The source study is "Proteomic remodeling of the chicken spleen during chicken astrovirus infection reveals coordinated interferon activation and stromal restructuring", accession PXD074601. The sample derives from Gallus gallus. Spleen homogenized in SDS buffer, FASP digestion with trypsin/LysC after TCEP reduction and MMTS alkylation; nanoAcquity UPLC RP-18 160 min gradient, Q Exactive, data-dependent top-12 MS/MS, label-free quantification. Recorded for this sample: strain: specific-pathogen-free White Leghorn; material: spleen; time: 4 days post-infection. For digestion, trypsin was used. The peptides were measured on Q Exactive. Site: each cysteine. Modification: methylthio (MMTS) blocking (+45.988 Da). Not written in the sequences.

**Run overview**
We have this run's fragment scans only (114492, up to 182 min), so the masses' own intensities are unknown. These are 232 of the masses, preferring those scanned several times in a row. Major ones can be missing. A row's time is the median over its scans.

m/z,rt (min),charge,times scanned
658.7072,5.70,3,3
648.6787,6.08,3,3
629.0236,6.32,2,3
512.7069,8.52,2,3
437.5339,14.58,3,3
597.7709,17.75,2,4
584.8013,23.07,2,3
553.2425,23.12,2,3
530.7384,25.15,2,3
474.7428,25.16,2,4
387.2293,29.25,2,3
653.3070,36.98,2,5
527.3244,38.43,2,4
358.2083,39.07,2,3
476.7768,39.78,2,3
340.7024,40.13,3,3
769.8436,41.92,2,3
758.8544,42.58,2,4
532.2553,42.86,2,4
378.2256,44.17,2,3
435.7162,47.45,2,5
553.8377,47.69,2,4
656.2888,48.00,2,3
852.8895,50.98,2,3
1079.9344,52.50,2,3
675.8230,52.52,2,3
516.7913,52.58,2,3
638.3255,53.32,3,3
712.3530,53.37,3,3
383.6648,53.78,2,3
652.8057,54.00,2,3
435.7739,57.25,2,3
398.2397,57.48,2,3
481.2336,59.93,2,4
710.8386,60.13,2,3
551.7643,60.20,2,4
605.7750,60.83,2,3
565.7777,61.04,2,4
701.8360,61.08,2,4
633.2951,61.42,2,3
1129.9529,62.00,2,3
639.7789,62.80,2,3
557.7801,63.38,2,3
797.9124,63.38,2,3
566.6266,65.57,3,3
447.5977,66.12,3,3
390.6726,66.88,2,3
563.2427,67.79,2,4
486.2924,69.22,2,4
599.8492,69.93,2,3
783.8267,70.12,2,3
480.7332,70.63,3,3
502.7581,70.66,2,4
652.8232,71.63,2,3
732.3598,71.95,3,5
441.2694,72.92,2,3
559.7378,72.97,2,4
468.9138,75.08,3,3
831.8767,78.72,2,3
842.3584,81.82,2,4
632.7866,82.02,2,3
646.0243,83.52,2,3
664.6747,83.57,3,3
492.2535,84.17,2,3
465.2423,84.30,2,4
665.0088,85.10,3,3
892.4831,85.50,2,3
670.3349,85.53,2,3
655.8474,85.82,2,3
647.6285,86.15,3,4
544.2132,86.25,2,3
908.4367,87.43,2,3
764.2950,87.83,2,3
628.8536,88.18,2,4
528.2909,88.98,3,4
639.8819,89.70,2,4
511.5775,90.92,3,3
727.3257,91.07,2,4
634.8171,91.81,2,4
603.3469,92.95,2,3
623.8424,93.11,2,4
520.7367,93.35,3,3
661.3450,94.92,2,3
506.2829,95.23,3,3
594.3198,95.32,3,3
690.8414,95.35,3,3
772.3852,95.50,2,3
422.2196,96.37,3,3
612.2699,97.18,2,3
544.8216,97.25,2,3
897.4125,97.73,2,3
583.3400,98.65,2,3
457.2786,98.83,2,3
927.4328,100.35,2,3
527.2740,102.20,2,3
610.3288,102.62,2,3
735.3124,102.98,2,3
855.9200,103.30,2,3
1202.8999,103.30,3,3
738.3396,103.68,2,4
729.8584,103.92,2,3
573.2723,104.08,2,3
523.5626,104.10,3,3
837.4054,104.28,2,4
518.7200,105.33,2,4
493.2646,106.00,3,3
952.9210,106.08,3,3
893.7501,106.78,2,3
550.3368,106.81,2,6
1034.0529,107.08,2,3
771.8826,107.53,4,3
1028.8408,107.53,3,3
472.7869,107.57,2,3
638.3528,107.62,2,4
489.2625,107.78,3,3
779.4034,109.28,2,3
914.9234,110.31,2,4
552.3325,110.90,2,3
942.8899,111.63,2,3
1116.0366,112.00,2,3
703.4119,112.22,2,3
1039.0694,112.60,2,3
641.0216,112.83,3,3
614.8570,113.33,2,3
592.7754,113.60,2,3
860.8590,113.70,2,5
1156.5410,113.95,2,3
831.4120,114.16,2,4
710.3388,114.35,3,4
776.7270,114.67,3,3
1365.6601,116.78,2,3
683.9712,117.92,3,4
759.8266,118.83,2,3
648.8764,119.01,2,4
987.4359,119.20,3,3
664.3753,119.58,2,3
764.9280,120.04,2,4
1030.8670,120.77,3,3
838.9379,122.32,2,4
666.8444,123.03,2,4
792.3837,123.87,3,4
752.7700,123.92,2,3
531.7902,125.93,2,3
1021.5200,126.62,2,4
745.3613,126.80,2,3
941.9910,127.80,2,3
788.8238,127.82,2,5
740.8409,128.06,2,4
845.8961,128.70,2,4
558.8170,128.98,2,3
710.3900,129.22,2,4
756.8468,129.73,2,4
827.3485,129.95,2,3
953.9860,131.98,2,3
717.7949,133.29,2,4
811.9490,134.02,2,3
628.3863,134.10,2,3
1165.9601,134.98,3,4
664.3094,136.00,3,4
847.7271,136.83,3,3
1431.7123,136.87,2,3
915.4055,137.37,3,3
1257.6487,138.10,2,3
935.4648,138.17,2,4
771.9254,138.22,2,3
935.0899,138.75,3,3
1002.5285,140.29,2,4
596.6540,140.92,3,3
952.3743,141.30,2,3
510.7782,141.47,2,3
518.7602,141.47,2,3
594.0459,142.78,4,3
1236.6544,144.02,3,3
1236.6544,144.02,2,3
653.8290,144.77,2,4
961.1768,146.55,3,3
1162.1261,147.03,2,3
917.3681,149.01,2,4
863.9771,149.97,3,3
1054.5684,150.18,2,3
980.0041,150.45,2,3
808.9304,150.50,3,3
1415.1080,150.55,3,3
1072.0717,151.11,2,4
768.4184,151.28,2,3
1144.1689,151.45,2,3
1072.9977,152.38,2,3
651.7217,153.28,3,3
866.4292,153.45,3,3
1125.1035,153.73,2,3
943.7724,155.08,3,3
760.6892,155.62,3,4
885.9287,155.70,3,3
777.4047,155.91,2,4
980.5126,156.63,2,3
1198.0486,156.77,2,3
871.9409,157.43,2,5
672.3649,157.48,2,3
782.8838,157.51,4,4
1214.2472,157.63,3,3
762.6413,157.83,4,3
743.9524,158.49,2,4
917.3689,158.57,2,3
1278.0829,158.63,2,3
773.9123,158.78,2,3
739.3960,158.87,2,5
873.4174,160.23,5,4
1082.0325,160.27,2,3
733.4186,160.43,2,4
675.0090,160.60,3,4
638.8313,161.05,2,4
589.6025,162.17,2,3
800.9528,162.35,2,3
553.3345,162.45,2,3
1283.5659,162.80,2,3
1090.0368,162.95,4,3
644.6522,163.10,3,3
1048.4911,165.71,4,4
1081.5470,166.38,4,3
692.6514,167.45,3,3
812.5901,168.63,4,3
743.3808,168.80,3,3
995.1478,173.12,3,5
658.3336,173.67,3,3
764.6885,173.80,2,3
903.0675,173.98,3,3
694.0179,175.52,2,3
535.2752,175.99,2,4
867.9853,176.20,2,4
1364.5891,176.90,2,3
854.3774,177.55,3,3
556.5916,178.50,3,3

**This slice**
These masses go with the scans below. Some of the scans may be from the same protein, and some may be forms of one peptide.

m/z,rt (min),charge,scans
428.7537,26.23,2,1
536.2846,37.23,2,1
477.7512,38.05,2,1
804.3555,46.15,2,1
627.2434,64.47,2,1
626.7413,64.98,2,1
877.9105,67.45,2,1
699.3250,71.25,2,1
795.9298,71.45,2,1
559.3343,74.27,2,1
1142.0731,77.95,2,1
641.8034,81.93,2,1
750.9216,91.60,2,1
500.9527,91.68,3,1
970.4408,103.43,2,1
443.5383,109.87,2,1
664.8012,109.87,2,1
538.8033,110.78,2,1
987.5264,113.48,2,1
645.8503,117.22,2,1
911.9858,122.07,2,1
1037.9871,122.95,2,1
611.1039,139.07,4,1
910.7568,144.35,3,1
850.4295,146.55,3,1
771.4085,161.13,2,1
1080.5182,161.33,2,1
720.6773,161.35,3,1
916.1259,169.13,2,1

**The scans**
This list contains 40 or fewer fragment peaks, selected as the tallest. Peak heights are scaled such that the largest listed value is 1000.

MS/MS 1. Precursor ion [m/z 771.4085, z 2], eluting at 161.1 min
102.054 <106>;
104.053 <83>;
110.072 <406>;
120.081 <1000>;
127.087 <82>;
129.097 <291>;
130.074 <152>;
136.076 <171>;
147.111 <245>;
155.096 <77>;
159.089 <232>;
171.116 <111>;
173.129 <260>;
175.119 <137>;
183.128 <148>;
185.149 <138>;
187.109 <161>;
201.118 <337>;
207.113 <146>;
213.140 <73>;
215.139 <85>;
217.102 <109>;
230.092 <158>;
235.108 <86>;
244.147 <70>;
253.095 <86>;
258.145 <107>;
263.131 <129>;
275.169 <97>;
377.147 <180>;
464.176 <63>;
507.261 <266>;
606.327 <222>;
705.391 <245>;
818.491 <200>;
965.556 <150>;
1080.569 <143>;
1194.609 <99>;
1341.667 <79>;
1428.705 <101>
Rank 1: ISFNDFLVVMTQK (99%)
Source protein: Centrin 2 (CETN2, F1NM71)
Interpreted peaks:
y1	147.111
y2	275.169
y4	507.261
y5	606.327
y6	705.391
y7	818.491
y8	965.556
y9	1080.569
y10	1194.609
y11	1341.667
y12	1428.705
b2	201.118
y2-17	258.145
a2	173.129
SF-28 internal	207.113
SF internal	235.108
SFND internal	464.176
M immonium	104.053
F immonium	120.081

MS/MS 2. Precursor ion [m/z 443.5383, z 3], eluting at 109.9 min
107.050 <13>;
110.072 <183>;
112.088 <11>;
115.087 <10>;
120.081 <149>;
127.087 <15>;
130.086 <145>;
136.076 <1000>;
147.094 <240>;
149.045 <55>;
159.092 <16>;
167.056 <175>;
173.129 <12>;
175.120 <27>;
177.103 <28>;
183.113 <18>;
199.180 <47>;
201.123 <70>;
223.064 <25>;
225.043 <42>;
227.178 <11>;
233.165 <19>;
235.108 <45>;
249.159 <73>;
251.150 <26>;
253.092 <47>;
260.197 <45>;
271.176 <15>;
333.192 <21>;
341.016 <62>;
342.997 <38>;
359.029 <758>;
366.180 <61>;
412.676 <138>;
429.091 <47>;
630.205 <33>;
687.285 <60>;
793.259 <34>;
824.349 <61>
Rank 1: YLDLHDCYLK (90%)
Source protein: Splicing factor 3a subunit 3 (SF3A3, Q5F387)
Interpreted peaks:
y2	260.197
y5	687.285
y6	824.349
y6^2	412.676
y1-17	130.086
a2	249.159
LH internal	251.150
HD internal	253.092
DLH internal	366.180
H immonium	110.072
Y immonium	136.076

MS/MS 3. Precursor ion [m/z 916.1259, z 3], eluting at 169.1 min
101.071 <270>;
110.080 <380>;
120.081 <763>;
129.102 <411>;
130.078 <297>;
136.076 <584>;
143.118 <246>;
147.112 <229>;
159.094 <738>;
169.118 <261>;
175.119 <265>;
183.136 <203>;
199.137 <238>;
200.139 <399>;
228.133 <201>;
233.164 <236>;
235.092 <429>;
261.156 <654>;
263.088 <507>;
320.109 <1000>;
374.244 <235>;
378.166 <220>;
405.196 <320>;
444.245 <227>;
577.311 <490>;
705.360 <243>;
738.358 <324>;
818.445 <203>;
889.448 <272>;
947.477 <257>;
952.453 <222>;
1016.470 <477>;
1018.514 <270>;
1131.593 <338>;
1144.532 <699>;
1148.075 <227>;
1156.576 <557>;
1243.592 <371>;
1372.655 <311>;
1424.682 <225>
Rank 1: CLGIPNTAHFANVTQIEDAVSLWAK via the M+2 peak (90%)
Source protein: Splicing factor 3a subunit 3 (SF3A3, Q5F387)
Interpreted peaks:
y1	147.112
y9	1018.514
y10	1131.593
y21^2	1156.576
b2	263.088
b3	320.109
y1-18	129.102
y2-18	200.139
y21-17^2	1148.075
a2	235.092
Q immonium	101.071
F immonium	120.081
W immonium	159.094

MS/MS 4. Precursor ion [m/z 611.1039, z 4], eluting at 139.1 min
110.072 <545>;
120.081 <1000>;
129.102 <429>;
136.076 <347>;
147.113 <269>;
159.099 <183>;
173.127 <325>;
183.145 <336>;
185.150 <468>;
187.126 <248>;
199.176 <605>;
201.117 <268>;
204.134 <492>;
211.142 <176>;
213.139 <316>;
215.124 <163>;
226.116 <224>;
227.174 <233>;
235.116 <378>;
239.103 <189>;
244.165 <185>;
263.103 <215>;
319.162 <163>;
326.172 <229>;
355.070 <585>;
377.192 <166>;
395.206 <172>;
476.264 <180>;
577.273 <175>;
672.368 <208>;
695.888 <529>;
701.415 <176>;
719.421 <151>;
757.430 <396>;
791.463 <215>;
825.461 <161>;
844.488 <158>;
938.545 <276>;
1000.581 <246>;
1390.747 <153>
Rank 1: ILVTHGIGFLPQVDHIVVLADGK (90%)
Source protein: ATP binding cassette subfamily C member 3 (ABCC3, F1NM51)
Interpreted peaks:
y1	147.113
y2	204.134
y3	319.162
y7	701.415
y13	1390.747
y13^2	695.888
y19^3	672.368
b2	227.174
b8	791.463
b9	938.545
y1-18	129.102
PQVDH internal	577.273
H immonium	110.072
F immonium	120.081

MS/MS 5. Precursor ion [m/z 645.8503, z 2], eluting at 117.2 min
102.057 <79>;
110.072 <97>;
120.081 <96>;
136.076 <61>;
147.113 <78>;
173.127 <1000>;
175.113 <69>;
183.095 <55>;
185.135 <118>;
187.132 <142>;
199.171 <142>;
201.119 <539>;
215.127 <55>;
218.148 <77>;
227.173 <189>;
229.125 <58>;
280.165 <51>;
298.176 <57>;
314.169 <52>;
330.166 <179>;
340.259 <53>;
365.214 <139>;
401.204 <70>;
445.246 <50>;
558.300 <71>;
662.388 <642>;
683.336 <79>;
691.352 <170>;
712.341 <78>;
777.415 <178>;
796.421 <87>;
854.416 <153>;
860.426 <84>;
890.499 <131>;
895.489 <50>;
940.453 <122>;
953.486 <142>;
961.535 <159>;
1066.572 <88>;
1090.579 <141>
Rank 1: SLEALDPSLFAK (99%)
Source protein: Splicing factor 3a subunit 3 (SF3A3, Q5F387)
Interpreted peaks:
y1	147.113
y2	218.148
y6	662.388
y7	777.415
y8	890.499
y9	961.535
y10	1090.579
b3	330.166
b4	401.204
a2	173.127
PSL-18 internal	280.165
PSL internal	298.176
LEA internal	314.169
PSLF internal	445.246
E immonium	102.057
F immonium	120.081

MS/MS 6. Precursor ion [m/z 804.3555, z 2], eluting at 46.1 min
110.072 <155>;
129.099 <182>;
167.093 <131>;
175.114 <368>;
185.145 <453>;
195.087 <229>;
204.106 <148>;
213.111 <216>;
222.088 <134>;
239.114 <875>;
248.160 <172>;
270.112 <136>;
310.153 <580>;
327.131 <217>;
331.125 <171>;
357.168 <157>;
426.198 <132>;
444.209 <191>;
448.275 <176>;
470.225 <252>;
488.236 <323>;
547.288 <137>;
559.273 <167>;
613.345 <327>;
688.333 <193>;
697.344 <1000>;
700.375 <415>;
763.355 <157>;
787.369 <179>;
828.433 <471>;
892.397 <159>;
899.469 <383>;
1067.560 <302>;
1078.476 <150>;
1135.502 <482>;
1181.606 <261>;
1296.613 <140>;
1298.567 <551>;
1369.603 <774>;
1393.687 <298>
Rank 1: THAYGWESEAATER (99%)
Source protein: Cysteine desulfurase (NFS1, A0A8V0ZPZ9)
Interpreted peaks:
y5	547.288
y7	763.355
y8	892.397
y9	1078.476
y10	1135.502
y11	1298.567
y12	1369.603
b2	239.114
b3	310.153
H immonium	110.072
Probable co-eluting peptide: VIPDGGPAAQSPQNVR (2+), giving y5 613.345, y6 700.375, y7 828.433, y8 899.469, y10 1067.560, y12 1181.606, y14 1393.687

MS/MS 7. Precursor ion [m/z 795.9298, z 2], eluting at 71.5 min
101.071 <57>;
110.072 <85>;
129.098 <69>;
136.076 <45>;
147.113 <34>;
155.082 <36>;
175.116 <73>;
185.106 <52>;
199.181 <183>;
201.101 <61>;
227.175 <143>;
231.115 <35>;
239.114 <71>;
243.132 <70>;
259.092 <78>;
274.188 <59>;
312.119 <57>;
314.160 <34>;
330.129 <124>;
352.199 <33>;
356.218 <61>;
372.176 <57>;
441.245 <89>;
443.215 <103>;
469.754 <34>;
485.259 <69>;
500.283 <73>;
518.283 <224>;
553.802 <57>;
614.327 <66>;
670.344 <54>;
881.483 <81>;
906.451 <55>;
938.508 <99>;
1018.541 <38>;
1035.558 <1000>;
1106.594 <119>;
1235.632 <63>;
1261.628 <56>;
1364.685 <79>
Rank 1: IIEEAPGPGINPEVR (99%)
Source protein: Methylcrotonoyl-CoA carboxylase subunit alpha, mitochondrial (RCJMB04_13e11, Q5ZK45)
Interpreted peaks:
y1	175.116
y2	274.188
y4	500.283
y5	614.327
y8	881.483
y8^2	441.245
y9	938.508
y9^2	469.754
y10	1035.558
y10^2	518.283
y11	1106.594
y11^2	553.802
y12	1235.632
y13	1364.685
b2	227.175
b3	356.218
b4	485.259
y10-17	1018.541
a2	199.181
PG internal	155.082
IE internal	243.132
EE internal	259.092
EEA-18 internal	312.119
EEA internal	330.129
IEE internal	372.176
IEEA internal	443.215

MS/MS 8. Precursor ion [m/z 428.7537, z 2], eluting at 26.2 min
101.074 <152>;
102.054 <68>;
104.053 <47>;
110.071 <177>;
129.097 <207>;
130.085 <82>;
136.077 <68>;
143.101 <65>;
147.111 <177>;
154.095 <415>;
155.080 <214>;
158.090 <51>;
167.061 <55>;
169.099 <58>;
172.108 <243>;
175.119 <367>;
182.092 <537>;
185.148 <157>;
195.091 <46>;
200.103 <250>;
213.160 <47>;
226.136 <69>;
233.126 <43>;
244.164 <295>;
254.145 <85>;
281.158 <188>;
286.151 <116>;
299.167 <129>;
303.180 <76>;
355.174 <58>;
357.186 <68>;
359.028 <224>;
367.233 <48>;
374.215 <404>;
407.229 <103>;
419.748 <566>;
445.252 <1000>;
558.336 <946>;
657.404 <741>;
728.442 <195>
Rank 1: QAVLAAQR (99%)
Source protein: Endothelial differentiation-related factor 1 homolog (EDF1, Q5ZMC0)
Interpreted peaks:
y1	175.119
y2	303.180
y3	374.215
y4	445.252
y5	558.336
y6	657.404
y7	728.442
b2	200.103
y1-17	158.090
y2-17	286.151
y3-17	357.186
b2-18	182.092
b3-18	281.158
a2	172.108
precursor-18^2	419.748
VL internal	213.160

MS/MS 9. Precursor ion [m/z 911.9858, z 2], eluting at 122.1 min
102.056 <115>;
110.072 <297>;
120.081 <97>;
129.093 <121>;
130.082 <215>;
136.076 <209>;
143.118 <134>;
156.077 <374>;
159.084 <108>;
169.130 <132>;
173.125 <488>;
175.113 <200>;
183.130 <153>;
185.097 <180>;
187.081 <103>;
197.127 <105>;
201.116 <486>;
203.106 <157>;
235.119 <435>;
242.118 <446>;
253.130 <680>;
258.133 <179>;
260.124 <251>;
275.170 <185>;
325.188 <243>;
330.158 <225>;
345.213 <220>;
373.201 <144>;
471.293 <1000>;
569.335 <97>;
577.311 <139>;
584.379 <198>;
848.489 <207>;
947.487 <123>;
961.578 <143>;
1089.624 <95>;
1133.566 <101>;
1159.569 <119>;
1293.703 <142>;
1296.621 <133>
Rank 1: SLEAEGFQITYLPVQK (90%)
Source protein: Cysteine desulfurase (NFS1, A0A8V0ZPZ9)
Interpreted peaks:
y2	275.170
y4	471.293
y5	584.379
y7	848.489
y8	961.578
y9	1089.624
y11	1293.703
PVQ internal	325.188
E immonium	102.056
F immonium	120.081
Y immonium	136.076

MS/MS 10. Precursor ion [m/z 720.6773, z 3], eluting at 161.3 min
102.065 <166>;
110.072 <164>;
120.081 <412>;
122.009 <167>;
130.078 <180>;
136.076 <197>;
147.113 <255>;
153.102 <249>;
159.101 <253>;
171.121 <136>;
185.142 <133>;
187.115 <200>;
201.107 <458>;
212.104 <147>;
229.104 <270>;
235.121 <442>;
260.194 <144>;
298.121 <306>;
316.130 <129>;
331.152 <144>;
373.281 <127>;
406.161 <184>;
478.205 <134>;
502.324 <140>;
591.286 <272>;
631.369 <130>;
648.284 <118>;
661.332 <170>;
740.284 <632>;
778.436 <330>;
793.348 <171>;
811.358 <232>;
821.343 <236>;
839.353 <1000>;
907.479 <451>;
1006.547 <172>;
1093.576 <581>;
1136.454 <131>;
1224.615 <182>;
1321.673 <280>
Rank 1: HPNEICVPMSVEFEELLK (99%)
Source protein: Splicing factor 3a subunit 3 (SF3A3, Q5F387)
Interpreted peaks:
y1	147.113
y2	260.194
y3	373.281
y4	502.324
y5	631.369
y6	778.436
y7	907.479
y8	1006.547
y9	1093.576
y10	1224.615
y11	1321.673
y11^2	661.332
b2	235.121
b4	478.205
b5	591.286
b6	740.284
b7	839.353
b3-18	331.152
b7-18	821.343
b10-18	1136.454
a7	811.358
PN internal	212.104
PMS-18 internal	298.121
PMS internal	316.130
EFE internal	406.161
H immonium	110.072
F immonium	120.081

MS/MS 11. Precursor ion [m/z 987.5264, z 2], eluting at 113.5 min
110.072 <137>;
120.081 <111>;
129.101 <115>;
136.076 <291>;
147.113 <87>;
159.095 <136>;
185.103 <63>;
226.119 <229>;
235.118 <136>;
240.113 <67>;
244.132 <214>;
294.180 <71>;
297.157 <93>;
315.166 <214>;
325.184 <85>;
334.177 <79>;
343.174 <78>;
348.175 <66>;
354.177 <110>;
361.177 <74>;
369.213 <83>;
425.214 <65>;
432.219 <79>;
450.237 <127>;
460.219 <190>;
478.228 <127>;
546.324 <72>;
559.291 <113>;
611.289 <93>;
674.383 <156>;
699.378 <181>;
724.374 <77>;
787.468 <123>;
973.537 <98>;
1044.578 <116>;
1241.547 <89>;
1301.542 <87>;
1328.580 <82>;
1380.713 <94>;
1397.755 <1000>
Rank 1: GSVAYVPQQAWIQNATLK (99%)
Source protein: ATP binding cassette subfamily C member 3 (ABCC3, F1NM51)
Interpreted peaks:
y1	147.113
y5	546.324
y6	674.383
y7	787.468
y8	973.537
y9	1044.578
y12	1397.755
y12^2	699.378
b3	244.132
b4	315.166
b5	478.228
y1-18	129.101
y12-17	1380.713
b3-18	226.119
b4-18	297.157
b5-18	460.219
b6-18	559.291
a5	450.237
VAY internal	334.177
PQQ internal	354.177
PQQA internal	425.214
PQQAW internal	611.289
PQQAWI internal	724.374
Y immonium	136.076

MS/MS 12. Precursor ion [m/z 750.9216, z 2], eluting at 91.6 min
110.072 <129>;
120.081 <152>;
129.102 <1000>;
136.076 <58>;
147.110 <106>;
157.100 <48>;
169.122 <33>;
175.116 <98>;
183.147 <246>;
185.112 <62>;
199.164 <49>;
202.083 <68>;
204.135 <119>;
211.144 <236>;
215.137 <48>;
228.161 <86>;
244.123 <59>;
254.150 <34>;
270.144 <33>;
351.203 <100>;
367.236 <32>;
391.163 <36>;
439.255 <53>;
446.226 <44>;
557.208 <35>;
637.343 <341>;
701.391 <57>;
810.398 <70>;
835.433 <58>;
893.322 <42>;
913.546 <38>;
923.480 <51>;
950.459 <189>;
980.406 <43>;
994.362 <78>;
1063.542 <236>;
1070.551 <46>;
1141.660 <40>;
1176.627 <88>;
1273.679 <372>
Rank 1: VKPLLDQNELFGK (99%)
Source protein: Splicing factor 3a subunit 3 (SF3A3, Q5F387)
Interpreted peaks:
y1	147.110
y2	204.135
y3	351.203
y7	835.433
y8	950.459
y9	1063.542
y10	1176.627
y11	1273.679
y11^2	637.343
y12^2	701.391
y1-18	129.102
b2-17	211.144
PLLD internal	439.255
F immonium	120.081

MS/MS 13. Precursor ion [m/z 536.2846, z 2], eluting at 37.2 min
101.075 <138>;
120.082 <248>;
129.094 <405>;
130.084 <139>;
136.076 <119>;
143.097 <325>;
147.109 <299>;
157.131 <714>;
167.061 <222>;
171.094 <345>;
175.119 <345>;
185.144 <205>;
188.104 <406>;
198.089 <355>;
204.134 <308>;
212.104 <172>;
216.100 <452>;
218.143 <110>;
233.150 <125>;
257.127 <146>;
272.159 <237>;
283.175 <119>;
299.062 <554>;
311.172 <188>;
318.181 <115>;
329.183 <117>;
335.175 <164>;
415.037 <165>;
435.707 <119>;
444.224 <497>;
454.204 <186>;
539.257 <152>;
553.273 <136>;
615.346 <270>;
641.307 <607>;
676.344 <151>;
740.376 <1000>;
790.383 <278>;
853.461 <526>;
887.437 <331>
Rank 1: AIPNNQVMGK (99%)
Source protein: Endothelial differentiation-related factor 1 homolog (EDF1, Q5ZMC0)
Interpreted peaks:
y2	204.134
y3	335.175
y6	676.344
y7	790.383
y8	887.437
y8^2	444.224
y8-17^2	435.707
a2	157.131
PNNQ internal	454.204
PNNQV internal	553.273

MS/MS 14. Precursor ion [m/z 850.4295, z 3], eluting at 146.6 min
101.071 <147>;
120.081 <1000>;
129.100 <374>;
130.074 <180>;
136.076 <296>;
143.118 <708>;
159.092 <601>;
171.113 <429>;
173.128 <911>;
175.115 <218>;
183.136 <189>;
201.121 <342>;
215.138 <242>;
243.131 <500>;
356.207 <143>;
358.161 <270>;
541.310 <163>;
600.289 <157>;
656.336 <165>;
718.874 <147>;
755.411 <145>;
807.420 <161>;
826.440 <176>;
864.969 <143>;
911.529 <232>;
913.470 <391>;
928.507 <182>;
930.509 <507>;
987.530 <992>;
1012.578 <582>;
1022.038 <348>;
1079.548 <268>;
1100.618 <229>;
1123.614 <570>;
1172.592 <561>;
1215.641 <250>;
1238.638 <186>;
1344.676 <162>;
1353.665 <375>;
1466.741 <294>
Rank 1: AVFSSSDIYLLDDPLSAVDSHVAK (90%)
Source protein: ATP binding cassette subfamily C member 3 (ABCC3, F1NM51)
Interpreted peaks:
y5	541.310
y6	656.336
y7	755.411
y8	826.440
y9	913.470
y11	1123.614
y12	1238.638
y13	1353.665
y14	1466.741
b2	171.113
y2-17	201.121
a2	143.118
F immonium	120.081
Y immonium	136.076

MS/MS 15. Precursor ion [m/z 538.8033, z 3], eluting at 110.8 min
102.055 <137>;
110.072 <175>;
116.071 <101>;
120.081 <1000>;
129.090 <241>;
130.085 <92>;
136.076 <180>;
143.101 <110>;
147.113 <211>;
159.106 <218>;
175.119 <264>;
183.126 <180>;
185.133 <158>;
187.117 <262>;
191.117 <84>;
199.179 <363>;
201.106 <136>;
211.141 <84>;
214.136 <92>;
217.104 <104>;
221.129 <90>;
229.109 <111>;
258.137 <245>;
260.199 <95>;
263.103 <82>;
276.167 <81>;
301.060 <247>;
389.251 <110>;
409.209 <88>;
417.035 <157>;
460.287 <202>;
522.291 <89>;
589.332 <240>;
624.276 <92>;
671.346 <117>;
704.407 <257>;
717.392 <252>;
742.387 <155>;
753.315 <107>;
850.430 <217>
Rank 1: none found

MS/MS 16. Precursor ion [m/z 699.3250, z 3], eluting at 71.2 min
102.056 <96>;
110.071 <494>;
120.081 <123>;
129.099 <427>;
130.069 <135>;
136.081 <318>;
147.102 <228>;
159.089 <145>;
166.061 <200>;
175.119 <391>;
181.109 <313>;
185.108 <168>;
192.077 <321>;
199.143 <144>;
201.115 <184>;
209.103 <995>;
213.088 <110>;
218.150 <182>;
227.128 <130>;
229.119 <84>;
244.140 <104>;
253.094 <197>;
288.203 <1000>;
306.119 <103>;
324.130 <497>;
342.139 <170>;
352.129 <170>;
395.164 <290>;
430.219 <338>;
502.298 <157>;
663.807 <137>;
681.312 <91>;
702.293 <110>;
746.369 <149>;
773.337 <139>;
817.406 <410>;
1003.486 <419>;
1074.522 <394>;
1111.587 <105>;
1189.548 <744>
Rank 1: not identified

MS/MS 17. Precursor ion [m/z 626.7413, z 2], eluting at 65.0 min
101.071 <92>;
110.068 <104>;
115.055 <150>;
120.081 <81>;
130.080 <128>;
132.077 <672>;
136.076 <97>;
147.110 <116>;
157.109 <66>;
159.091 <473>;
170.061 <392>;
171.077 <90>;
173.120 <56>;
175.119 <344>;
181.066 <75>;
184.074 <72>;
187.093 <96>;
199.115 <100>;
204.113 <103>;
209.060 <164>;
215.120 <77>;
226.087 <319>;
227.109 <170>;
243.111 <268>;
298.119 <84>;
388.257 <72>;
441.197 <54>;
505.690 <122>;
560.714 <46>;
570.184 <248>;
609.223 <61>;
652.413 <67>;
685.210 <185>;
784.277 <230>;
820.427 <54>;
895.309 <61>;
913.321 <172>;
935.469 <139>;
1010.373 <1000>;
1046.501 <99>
Rank 1: NQPEVDMCDR (99%)
Source protein: Ras suppressor protein 1 (RSU1, A0A8V0XPS0)
Interpreted peaks:
y1	175.119
y4	570.184
y5	685.210
y6	784.277
y7	913.321
y8	1010.373
y8^2	505.690
b2	243.111
y1-18	157.109
y7-18	895.309
y9-18^2	560.714
PEVD internal	441.197
Q immonium	101.071

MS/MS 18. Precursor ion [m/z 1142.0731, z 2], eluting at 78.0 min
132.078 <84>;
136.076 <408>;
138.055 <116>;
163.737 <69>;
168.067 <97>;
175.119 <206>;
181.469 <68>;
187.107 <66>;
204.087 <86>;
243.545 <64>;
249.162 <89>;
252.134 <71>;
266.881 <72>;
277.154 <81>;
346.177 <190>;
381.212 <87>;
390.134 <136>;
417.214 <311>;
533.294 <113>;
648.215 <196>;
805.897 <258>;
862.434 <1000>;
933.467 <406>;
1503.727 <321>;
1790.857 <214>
Rank 1: YLSAVSSAGTQGGAVAPMTGTVEK via the M+1 peak (60%)
Source protein: Methylcrotonoyl-CoA carboxylase subunit alpha, mitochondrial (RCJMB04_13e11, Q5ZK45), if the peptide is right
Interpreted peaks:
y5	533.294
y8	862.434
y9	933.467
y16	1503.727
b2	277.154
b3-18	346.177
b4-18	417.214
a2	249.162
VS internal	187.107
Y immonium	136.076

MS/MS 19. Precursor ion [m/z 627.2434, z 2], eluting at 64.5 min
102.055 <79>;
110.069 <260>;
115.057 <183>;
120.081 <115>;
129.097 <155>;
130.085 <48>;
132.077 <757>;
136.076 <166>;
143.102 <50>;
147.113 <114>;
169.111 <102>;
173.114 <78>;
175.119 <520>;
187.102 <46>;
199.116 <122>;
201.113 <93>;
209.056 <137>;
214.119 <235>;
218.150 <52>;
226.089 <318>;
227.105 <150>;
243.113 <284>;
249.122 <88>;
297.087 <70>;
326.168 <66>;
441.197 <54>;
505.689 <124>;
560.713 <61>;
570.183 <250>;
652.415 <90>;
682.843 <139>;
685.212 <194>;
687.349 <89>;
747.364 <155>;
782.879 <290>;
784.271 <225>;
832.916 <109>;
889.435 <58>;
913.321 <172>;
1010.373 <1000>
Rank 1: NQPEVDMCDR via the M+1 peak (99%)
Source protein: Ras suppressor protein 1 (RSU1, A0A8V0XPS0)
Interpreted peaks:
y1	175.119
y4	570.183
y5	685.212
y6	784.271
y7	913.321
y8	1010.373
y8^2	505.689
b2	243.113
y9-18^2	560.713
PEVD internal	441.197
E immonium	102.055

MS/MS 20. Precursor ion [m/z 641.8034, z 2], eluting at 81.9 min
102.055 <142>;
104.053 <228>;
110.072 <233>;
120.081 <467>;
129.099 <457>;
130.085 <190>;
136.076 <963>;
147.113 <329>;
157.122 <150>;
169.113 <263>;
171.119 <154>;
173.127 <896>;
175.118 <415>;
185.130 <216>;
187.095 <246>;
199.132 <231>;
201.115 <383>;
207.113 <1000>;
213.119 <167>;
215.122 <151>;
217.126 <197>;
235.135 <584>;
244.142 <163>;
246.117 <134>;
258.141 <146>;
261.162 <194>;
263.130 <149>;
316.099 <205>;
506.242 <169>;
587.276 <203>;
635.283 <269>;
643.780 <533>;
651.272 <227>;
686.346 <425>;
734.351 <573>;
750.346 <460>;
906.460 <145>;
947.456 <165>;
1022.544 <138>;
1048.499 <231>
Rank 1: SFNDDAMLIEK (50%)
Source protein: Methylcrotonoyl-CoA carboxylase subunit alpha, mitochondrial (RCJMB04_13e11, Q5ZK45), if the peptide is right
Interpreted peaks:
y1	147.113
y9	1048.499
y1-17	130.085
y2-18	258.141
a2	207.113
E immonium	102.055
M immonium	104.053
F immonium	120.081

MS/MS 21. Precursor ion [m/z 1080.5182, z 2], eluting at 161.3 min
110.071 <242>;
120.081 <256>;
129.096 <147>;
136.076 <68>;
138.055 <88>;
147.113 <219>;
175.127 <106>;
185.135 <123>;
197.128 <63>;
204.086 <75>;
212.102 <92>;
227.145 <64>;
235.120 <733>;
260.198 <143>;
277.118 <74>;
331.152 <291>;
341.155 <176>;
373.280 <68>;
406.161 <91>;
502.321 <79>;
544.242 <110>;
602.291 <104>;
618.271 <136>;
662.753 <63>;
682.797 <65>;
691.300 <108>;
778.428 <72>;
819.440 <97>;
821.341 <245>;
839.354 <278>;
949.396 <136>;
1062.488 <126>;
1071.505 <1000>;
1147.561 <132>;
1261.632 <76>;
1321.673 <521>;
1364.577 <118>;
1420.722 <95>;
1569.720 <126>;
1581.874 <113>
Same neutral mass as scan 10, in a different charge state and at about the same time. The peaks in common include scan 10's b2, b7, y1, y2, y3, y4, y6 and y11.
Rank 1: HPNEICVPMSVEFEELLK (90%)
Source protein: Splicing factor 3a subunit 3 (SF3A3, Q5F387)
Interpreted peaks:
y1	147.113
y2	260.198
y3	373.280
y4	502.321
y6	778.428
y11	1321.673
y12	1420.722
y13	1569.720
b2	235.120
b7	839.354
b3-18	331.152
b7-18	821.341
b11-18^2	618.271
b12-18	1364.577
b12-18^2	682.797
precursor-18^2	1071.505
VP internal	197.128
PN internal	212.102
EF internal	277.118
EFE internal	406.161
PMSVE internal	544.242
H immonium	110.071
F immonium	120.081

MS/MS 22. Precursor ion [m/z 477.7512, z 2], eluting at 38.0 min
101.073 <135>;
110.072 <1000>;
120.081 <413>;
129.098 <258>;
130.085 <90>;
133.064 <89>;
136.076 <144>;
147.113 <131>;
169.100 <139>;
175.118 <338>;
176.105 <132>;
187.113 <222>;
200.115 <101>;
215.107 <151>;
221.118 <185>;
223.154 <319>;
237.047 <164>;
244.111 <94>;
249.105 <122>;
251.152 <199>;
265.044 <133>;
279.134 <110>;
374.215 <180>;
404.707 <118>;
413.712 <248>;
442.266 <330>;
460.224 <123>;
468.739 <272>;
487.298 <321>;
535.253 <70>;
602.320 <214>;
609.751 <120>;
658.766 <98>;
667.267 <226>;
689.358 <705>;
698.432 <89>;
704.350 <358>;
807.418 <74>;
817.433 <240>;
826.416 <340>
Rank 1: HLNLGMNR (50%)
Source protein: Ras suppressor protein 1 (RSU1, A0A8V0XPS0), if the peptide is right
Interpreted peaks:
y1	175.118
y6	704.350
y7	817.433
b2	251.152
a2	223.154
precursor-18^2	468.739
H immonium	110.072

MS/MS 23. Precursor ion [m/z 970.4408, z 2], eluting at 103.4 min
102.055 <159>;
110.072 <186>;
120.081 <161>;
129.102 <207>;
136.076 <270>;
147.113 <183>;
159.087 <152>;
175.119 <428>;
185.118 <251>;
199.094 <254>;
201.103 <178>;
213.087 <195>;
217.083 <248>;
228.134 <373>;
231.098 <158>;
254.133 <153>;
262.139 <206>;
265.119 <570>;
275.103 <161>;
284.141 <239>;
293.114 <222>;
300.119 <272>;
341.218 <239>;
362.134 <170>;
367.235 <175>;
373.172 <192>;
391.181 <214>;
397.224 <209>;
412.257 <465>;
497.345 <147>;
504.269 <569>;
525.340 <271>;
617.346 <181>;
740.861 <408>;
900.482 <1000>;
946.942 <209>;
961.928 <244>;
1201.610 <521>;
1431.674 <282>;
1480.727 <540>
Rank 1: EYSETETEAPWIIEDK (99%)
Source protein: ATP binding cassette subfamily C member 3 (ABCC3, F1NM51)
Interpreted peaks:
y1	147.113
y2	262.139
y3	391.181
y4	504.269
y5	617.346
y7	900.482
y10	1201.610
b2	293.114
y1-18	129.102
y3-18	373.172
b2-18	275.103
b3-18	362.134
a1	102.055
a2	265.119
precursor-17^2	961.928
ET-18 internal	213.087
SE internal	217.083
ET internal	231.098
PW internal	284.141
PWI internal	397.224
Y immonium	136.076

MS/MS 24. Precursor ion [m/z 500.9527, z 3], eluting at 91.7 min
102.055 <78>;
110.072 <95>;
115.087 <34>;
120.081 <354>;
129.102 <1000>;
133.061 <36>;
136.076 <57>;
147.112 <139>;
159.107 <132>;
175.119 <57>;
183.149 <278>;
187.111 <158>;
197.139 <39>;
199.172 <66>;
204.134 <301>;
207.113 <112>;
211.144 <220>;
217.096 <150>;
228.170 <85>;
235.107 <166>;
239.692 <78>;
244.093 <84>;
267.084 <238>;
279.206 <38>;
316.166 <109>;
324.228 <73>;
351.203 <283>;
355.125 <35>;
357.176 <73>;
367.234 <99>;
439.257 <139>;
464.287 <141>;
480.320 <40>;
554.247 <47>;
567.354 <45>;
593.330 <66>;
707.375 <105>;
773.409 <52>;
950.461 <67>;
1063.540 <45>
The same neutral mass as scan 12, at another charge and at about the same time. Shared peaks include scan 12's y1, y2, y3, y8 and y9.
Rank 1: VKPLLDQNELFGK (99%)
Source protein: Splicing factor 3a subunit 3 (SF3A3, Q5F387)
Interpreted peaks:
y1	147.112
y2	204.134
y3	351.203
y4	464.287
y5	593.330
y6	707.375
y8	950.461
y9	1063.540
b2	228.170
y1-18	129.102
y2-17	187.111
b2-17	211.144
PLL internal	324.228
LDQ internal	357.176
PLLD internal	439.257
E immonium	102.055
F immonium	120.081

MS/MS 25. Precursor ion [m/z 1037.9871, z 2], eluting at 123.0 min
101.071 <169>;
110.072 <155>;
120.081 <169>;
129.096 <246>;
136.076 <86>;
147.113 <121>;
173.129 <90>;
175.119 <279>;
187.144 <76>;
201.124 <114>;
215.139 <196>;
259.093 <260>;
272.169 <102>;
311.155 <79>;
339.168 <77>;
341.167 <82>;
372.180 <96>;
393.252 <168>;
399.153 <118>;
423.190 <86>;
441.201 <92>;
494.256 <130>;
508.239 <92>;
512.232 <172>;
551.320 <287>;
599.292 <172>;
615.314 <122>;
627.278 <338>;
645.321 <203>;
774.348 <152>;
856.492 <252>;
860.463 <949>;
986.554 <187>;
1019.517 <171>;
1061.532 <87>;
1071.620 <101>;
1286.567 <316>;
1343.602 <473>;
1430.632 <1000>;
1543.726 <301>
Rank 1: EELSAISGPNEFAEFYNR via the M+2 peak (90%)
Source protein: Splicing factor 3a subunit 3 (SF3A3, Q5F387)
Interpreted peaks:
y1	175.119
y4	599.292
y10	1286.567
y11	1343.602
y12	1430.632
y13	1543.726
b2	259.093
b3	372.180
b4-18	441.201
b5-18	512.232
LS-28 internal	173.129
LS internal	201.124
F immonium	120.081
Y immonium	136.076

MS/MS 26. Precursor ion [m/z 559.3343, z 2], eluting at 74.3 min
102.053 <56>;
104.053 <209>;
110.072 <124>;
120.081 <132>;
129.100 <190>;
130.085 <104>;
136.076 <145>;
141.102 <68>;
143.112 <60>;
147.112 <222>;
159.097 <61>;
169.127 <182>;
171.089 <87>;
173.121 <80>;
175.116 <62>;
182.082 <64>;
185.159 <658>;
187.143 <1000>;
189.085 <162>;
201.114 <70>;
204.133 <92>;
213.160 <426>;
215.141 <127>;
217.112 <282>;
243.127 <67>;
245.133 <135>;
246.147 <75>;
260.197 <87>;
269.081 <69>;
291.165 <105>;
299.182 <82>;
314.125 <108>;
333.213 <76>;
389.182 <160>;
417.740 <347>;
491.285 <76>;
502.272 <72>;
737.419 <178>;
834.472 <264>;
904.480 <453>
Rank 1: VIAPGYAISVK (99%)
Source protein: ATP binding cassette subfamily C member 3 (ABCC3, F1NM51)
Interpreted peaks:
y1	147.112
y3	333.213
y7	737.419
y8	834.472
y8^2	417.740
b2	213.160
y1-17	130.085
APGY internal	389.182
Y immonium	136.076

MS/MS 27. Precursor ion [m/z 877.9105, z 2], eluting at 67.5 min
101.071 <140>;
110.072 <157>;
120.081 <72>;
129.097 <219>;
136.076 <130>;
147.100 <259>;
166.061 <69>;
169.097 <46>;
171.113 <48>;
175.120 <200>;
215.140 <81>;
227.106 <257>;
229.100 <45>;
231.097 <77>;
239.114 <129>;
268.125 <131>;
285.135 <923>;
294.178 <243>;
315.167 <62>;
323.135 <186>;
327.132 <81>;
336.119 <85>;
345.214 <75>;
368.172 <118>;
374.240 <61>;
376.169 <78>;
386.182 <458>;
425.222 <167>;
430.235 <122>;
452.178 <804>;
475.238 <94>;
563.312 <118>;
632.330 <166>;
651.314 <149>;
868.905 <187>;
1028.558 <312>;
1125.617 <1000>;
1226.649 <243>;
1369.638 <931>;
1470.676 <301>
Rank 1: FHTPQSFYDTTPTGR (90%)
Source protein: ATP binding cassette subfamily C member 3 (ABCC3, F1NM51)
Interpreted peaks:
y1	175.120
y4	430.235
y6	632.330
y12	1369.638
y13	1470.676
b2	285.135
b3	386.182
b3-18	368.172
precursor-18^2	868.905
HT internal	239.114
Q immonium	101.071
H immonium	110.072
F immonium	120.081
Y immonium	136.076

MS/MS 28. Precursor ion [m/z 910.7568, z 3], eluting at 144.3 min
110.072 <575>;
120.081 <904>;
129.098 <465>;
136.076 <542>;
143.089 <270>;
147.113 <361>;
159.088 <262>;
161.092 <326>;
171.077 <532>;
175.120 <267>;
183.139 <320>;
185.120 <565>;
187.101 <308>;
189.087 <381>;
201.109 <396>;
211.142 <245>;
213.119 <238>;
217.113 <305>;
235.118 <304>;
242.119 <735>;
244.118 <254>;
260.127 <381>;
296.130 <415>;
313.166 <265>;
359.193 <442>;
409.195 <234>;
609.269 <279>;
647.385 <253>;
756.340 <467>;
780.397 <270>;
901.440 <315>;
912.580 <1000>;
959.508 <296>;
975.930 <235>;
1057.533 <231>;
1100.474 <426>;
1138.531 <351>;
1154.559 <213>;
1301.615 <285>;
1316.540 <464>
Rank 1: TSAAQAIHPGYGFLSENTEFAELCK (90%)
Source protein: Methylcrotonoyl-CoA carboxylase subunit alpha, mitochondrial (RCJMB04_13e11, Q5ZK45)
Interpreted peaks:
y1	147.113
y3	409.195
y5	609.269
y6	756.340
y9	1100.474
y11	1316.540
y17^2	975.930
b2	189.087
b3	260.127
b8	780.397
b12	1154.559
b13	1301.615
y5-18^2	296.130
b2-18	171.077
a2	161.092
HP internal	235.118
H immonium	110.072
F immonium	120.081
Y immonium	136.076

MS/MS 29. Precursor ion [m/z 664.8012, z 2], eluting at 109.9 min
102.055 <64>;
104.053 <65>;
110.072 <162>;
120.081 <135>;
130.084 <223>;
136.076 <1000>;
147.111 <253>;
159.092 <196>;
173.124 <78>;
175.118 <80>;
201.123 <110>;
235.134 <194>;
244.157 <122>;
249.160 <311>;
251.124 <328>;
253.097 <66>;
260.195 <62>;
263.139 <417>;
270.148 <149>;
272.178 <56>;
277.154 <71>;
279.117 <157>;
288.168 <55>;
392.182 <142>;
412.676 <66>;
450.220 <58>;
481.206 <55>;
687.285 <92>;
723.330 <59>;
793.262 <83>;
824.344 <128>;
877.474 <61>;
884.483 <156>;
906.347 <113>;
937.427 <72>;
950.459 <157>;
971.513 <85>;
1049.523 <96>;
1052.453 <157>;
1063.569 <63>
Same neutral mass as scan 2, at another charge and at about the same time. Recurring here: scan 2's y2, y5, y6 and y6^2.
Rank 1: YLDLHDCYLK (99%)
Source protein: Splicing factor 3a subunit 3 (SF3A3, Q5F387)
Interpreted peaks:
y1	147.111
y2	260.195
y5	687.285
y6	824.344
y6^2	412.676
y7	937.427
y8	1052.453
b2	277.154
b3	392.182
b7	906.347
y1-17	130.084
a2	249.160
DLHD internal	481.206
H immonium	110.072
Y immonium	136.076
Probable co-eluting peptide: MFVGGLSWDTSK (2+), giving b2 279.117, y4 450.220, y6 723.330, y9 950.459, y10 1049.523

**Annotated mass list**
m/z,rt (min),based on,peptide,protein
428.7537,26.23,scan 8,QAVLAAQR,EDF1
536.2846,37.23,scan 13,AIPNNQVMGK,EDF1
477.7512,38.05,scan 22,HLNLGMNR (uncertain),"RSU1, if the peptide is right"
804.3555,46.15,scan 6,THAYGWESEAATER,NFS1
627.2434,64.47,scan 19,NQPEVDMCDR via the M+1 peak,RSU1
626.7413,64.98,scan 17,NQPEVDMCDR,RSU1
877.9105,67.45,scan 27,FHTPQSFYDTTPTGR,ABCC3
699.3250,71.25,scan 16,unknown,-
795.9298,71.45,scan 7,IIEEAPGPGINPEVR,"Methylcrotonoyl-CoA carboxylase subunit alpha, mitochondrial (Q5ZK45)"
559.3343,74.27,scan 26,VIAPGYAISVK,ABCC3
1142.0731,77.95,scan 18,YLSAVSSAGTQGGAVAPMTGTVEK via the M+1 peak (uncertain),"Methylcrotonoyl-CoA carboxylase subunit alpha, mitochondrial (Q5ZK45), if the peptide is right"
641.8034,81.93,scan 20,SFNDDAMLIEK (uncertain),"Methylcrotonoyl-CoA carboxylase subunit alpha, mitochondrial (Q5ZK45), if the peptide is right"
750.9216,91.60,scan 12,VKPLLDQNELFGK,SF3A3
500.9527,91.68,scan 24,VKPLLDQNELFGK,SF3A3
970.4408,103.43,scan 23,EYSETETEAPWIIEDK,ABCC3
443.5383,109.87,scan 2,YLDLHDCYLK,SF3A3
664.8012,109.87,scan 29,YLDLHDCYLK,SF3A3
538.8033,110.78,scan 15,unknown,-
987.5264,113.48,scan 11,GSVAYVPQQAWIQNATLK,ABCC3
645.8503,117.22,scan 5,SLEALDPSLFAK,SF3A3
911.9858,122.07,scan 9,SLEAEGFQITYLPVQK,NFS1
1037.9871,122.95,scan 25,EELSAISGPNEFAEFYNR via the M+2 peak,SF3A3
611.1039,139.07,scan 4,ILVTHGIGFLPQVDHIVVLADGK,ABCC3
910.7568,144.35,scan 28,TSAAQAIHPGYGFLSENTEFAELCK,"Methylcrotonoyl-CoA carboxylase subunit alpha, mitochondrial (Q5ZK45)"
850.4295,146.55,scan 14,AVFSSSDIYLLDDPLSAVDSHVAK,ABCC3
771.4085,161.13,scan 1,ISFNDFLVVMTQK,CETN2
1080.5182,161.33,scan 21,HPNEICVPMSVEFEELLK,SF3A3
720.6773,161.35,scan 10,HPNEICVPMSVEFEELLK,SF3A3
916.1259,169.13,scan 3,CLGIPNTAHFANVTQIEDAVSLWAK via the M+2 peak,SF3A3

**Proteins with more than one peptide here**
- Scans 2, 3, 5, 10, 12, 21, 24, 25 and 29: 6 peptides of Splicing factor 3a subunit 3 (SF3A3, Q5F387). These scans cover residues 70-87, 98-115, 139-148, 200-212, 292-303 and 437-461 of its 501 residues.
- Scans 4, 11, 14, 23, 26 and 27: 6 peptides of ATP binding cassette subfamily C member 3 (ABCC3, F1NM51). These scans cover residues 624-634, 693-710, 768-791, 810-832, 1055-1069 and 1264-1279 of its 1529 residues.
- Scans 6 and 9: 2 peptides of Cysteine desulfurase (NFS1, A0A8V0ZPZ9). These scans cover residues 82-95 and 155-170 of its 447 residues.
- Scans 7 and 28: 2 peptides of Methylcrotonoyl-CoA carboxylase subunit alpha, mitochondrial (RCJMB04_13e11, Q5ZK45). These scans cover residues 110-134 and 276-290 of its 713 residues. Scans 18 and 20 may belong here too.
- Scans 8 and 13: 2 peptides of Endothelial differentiation-related factor 1 homolog (EDF1, Q5ZMC0). These scans cover residues 26-33 and 114-123 of its 148 residues.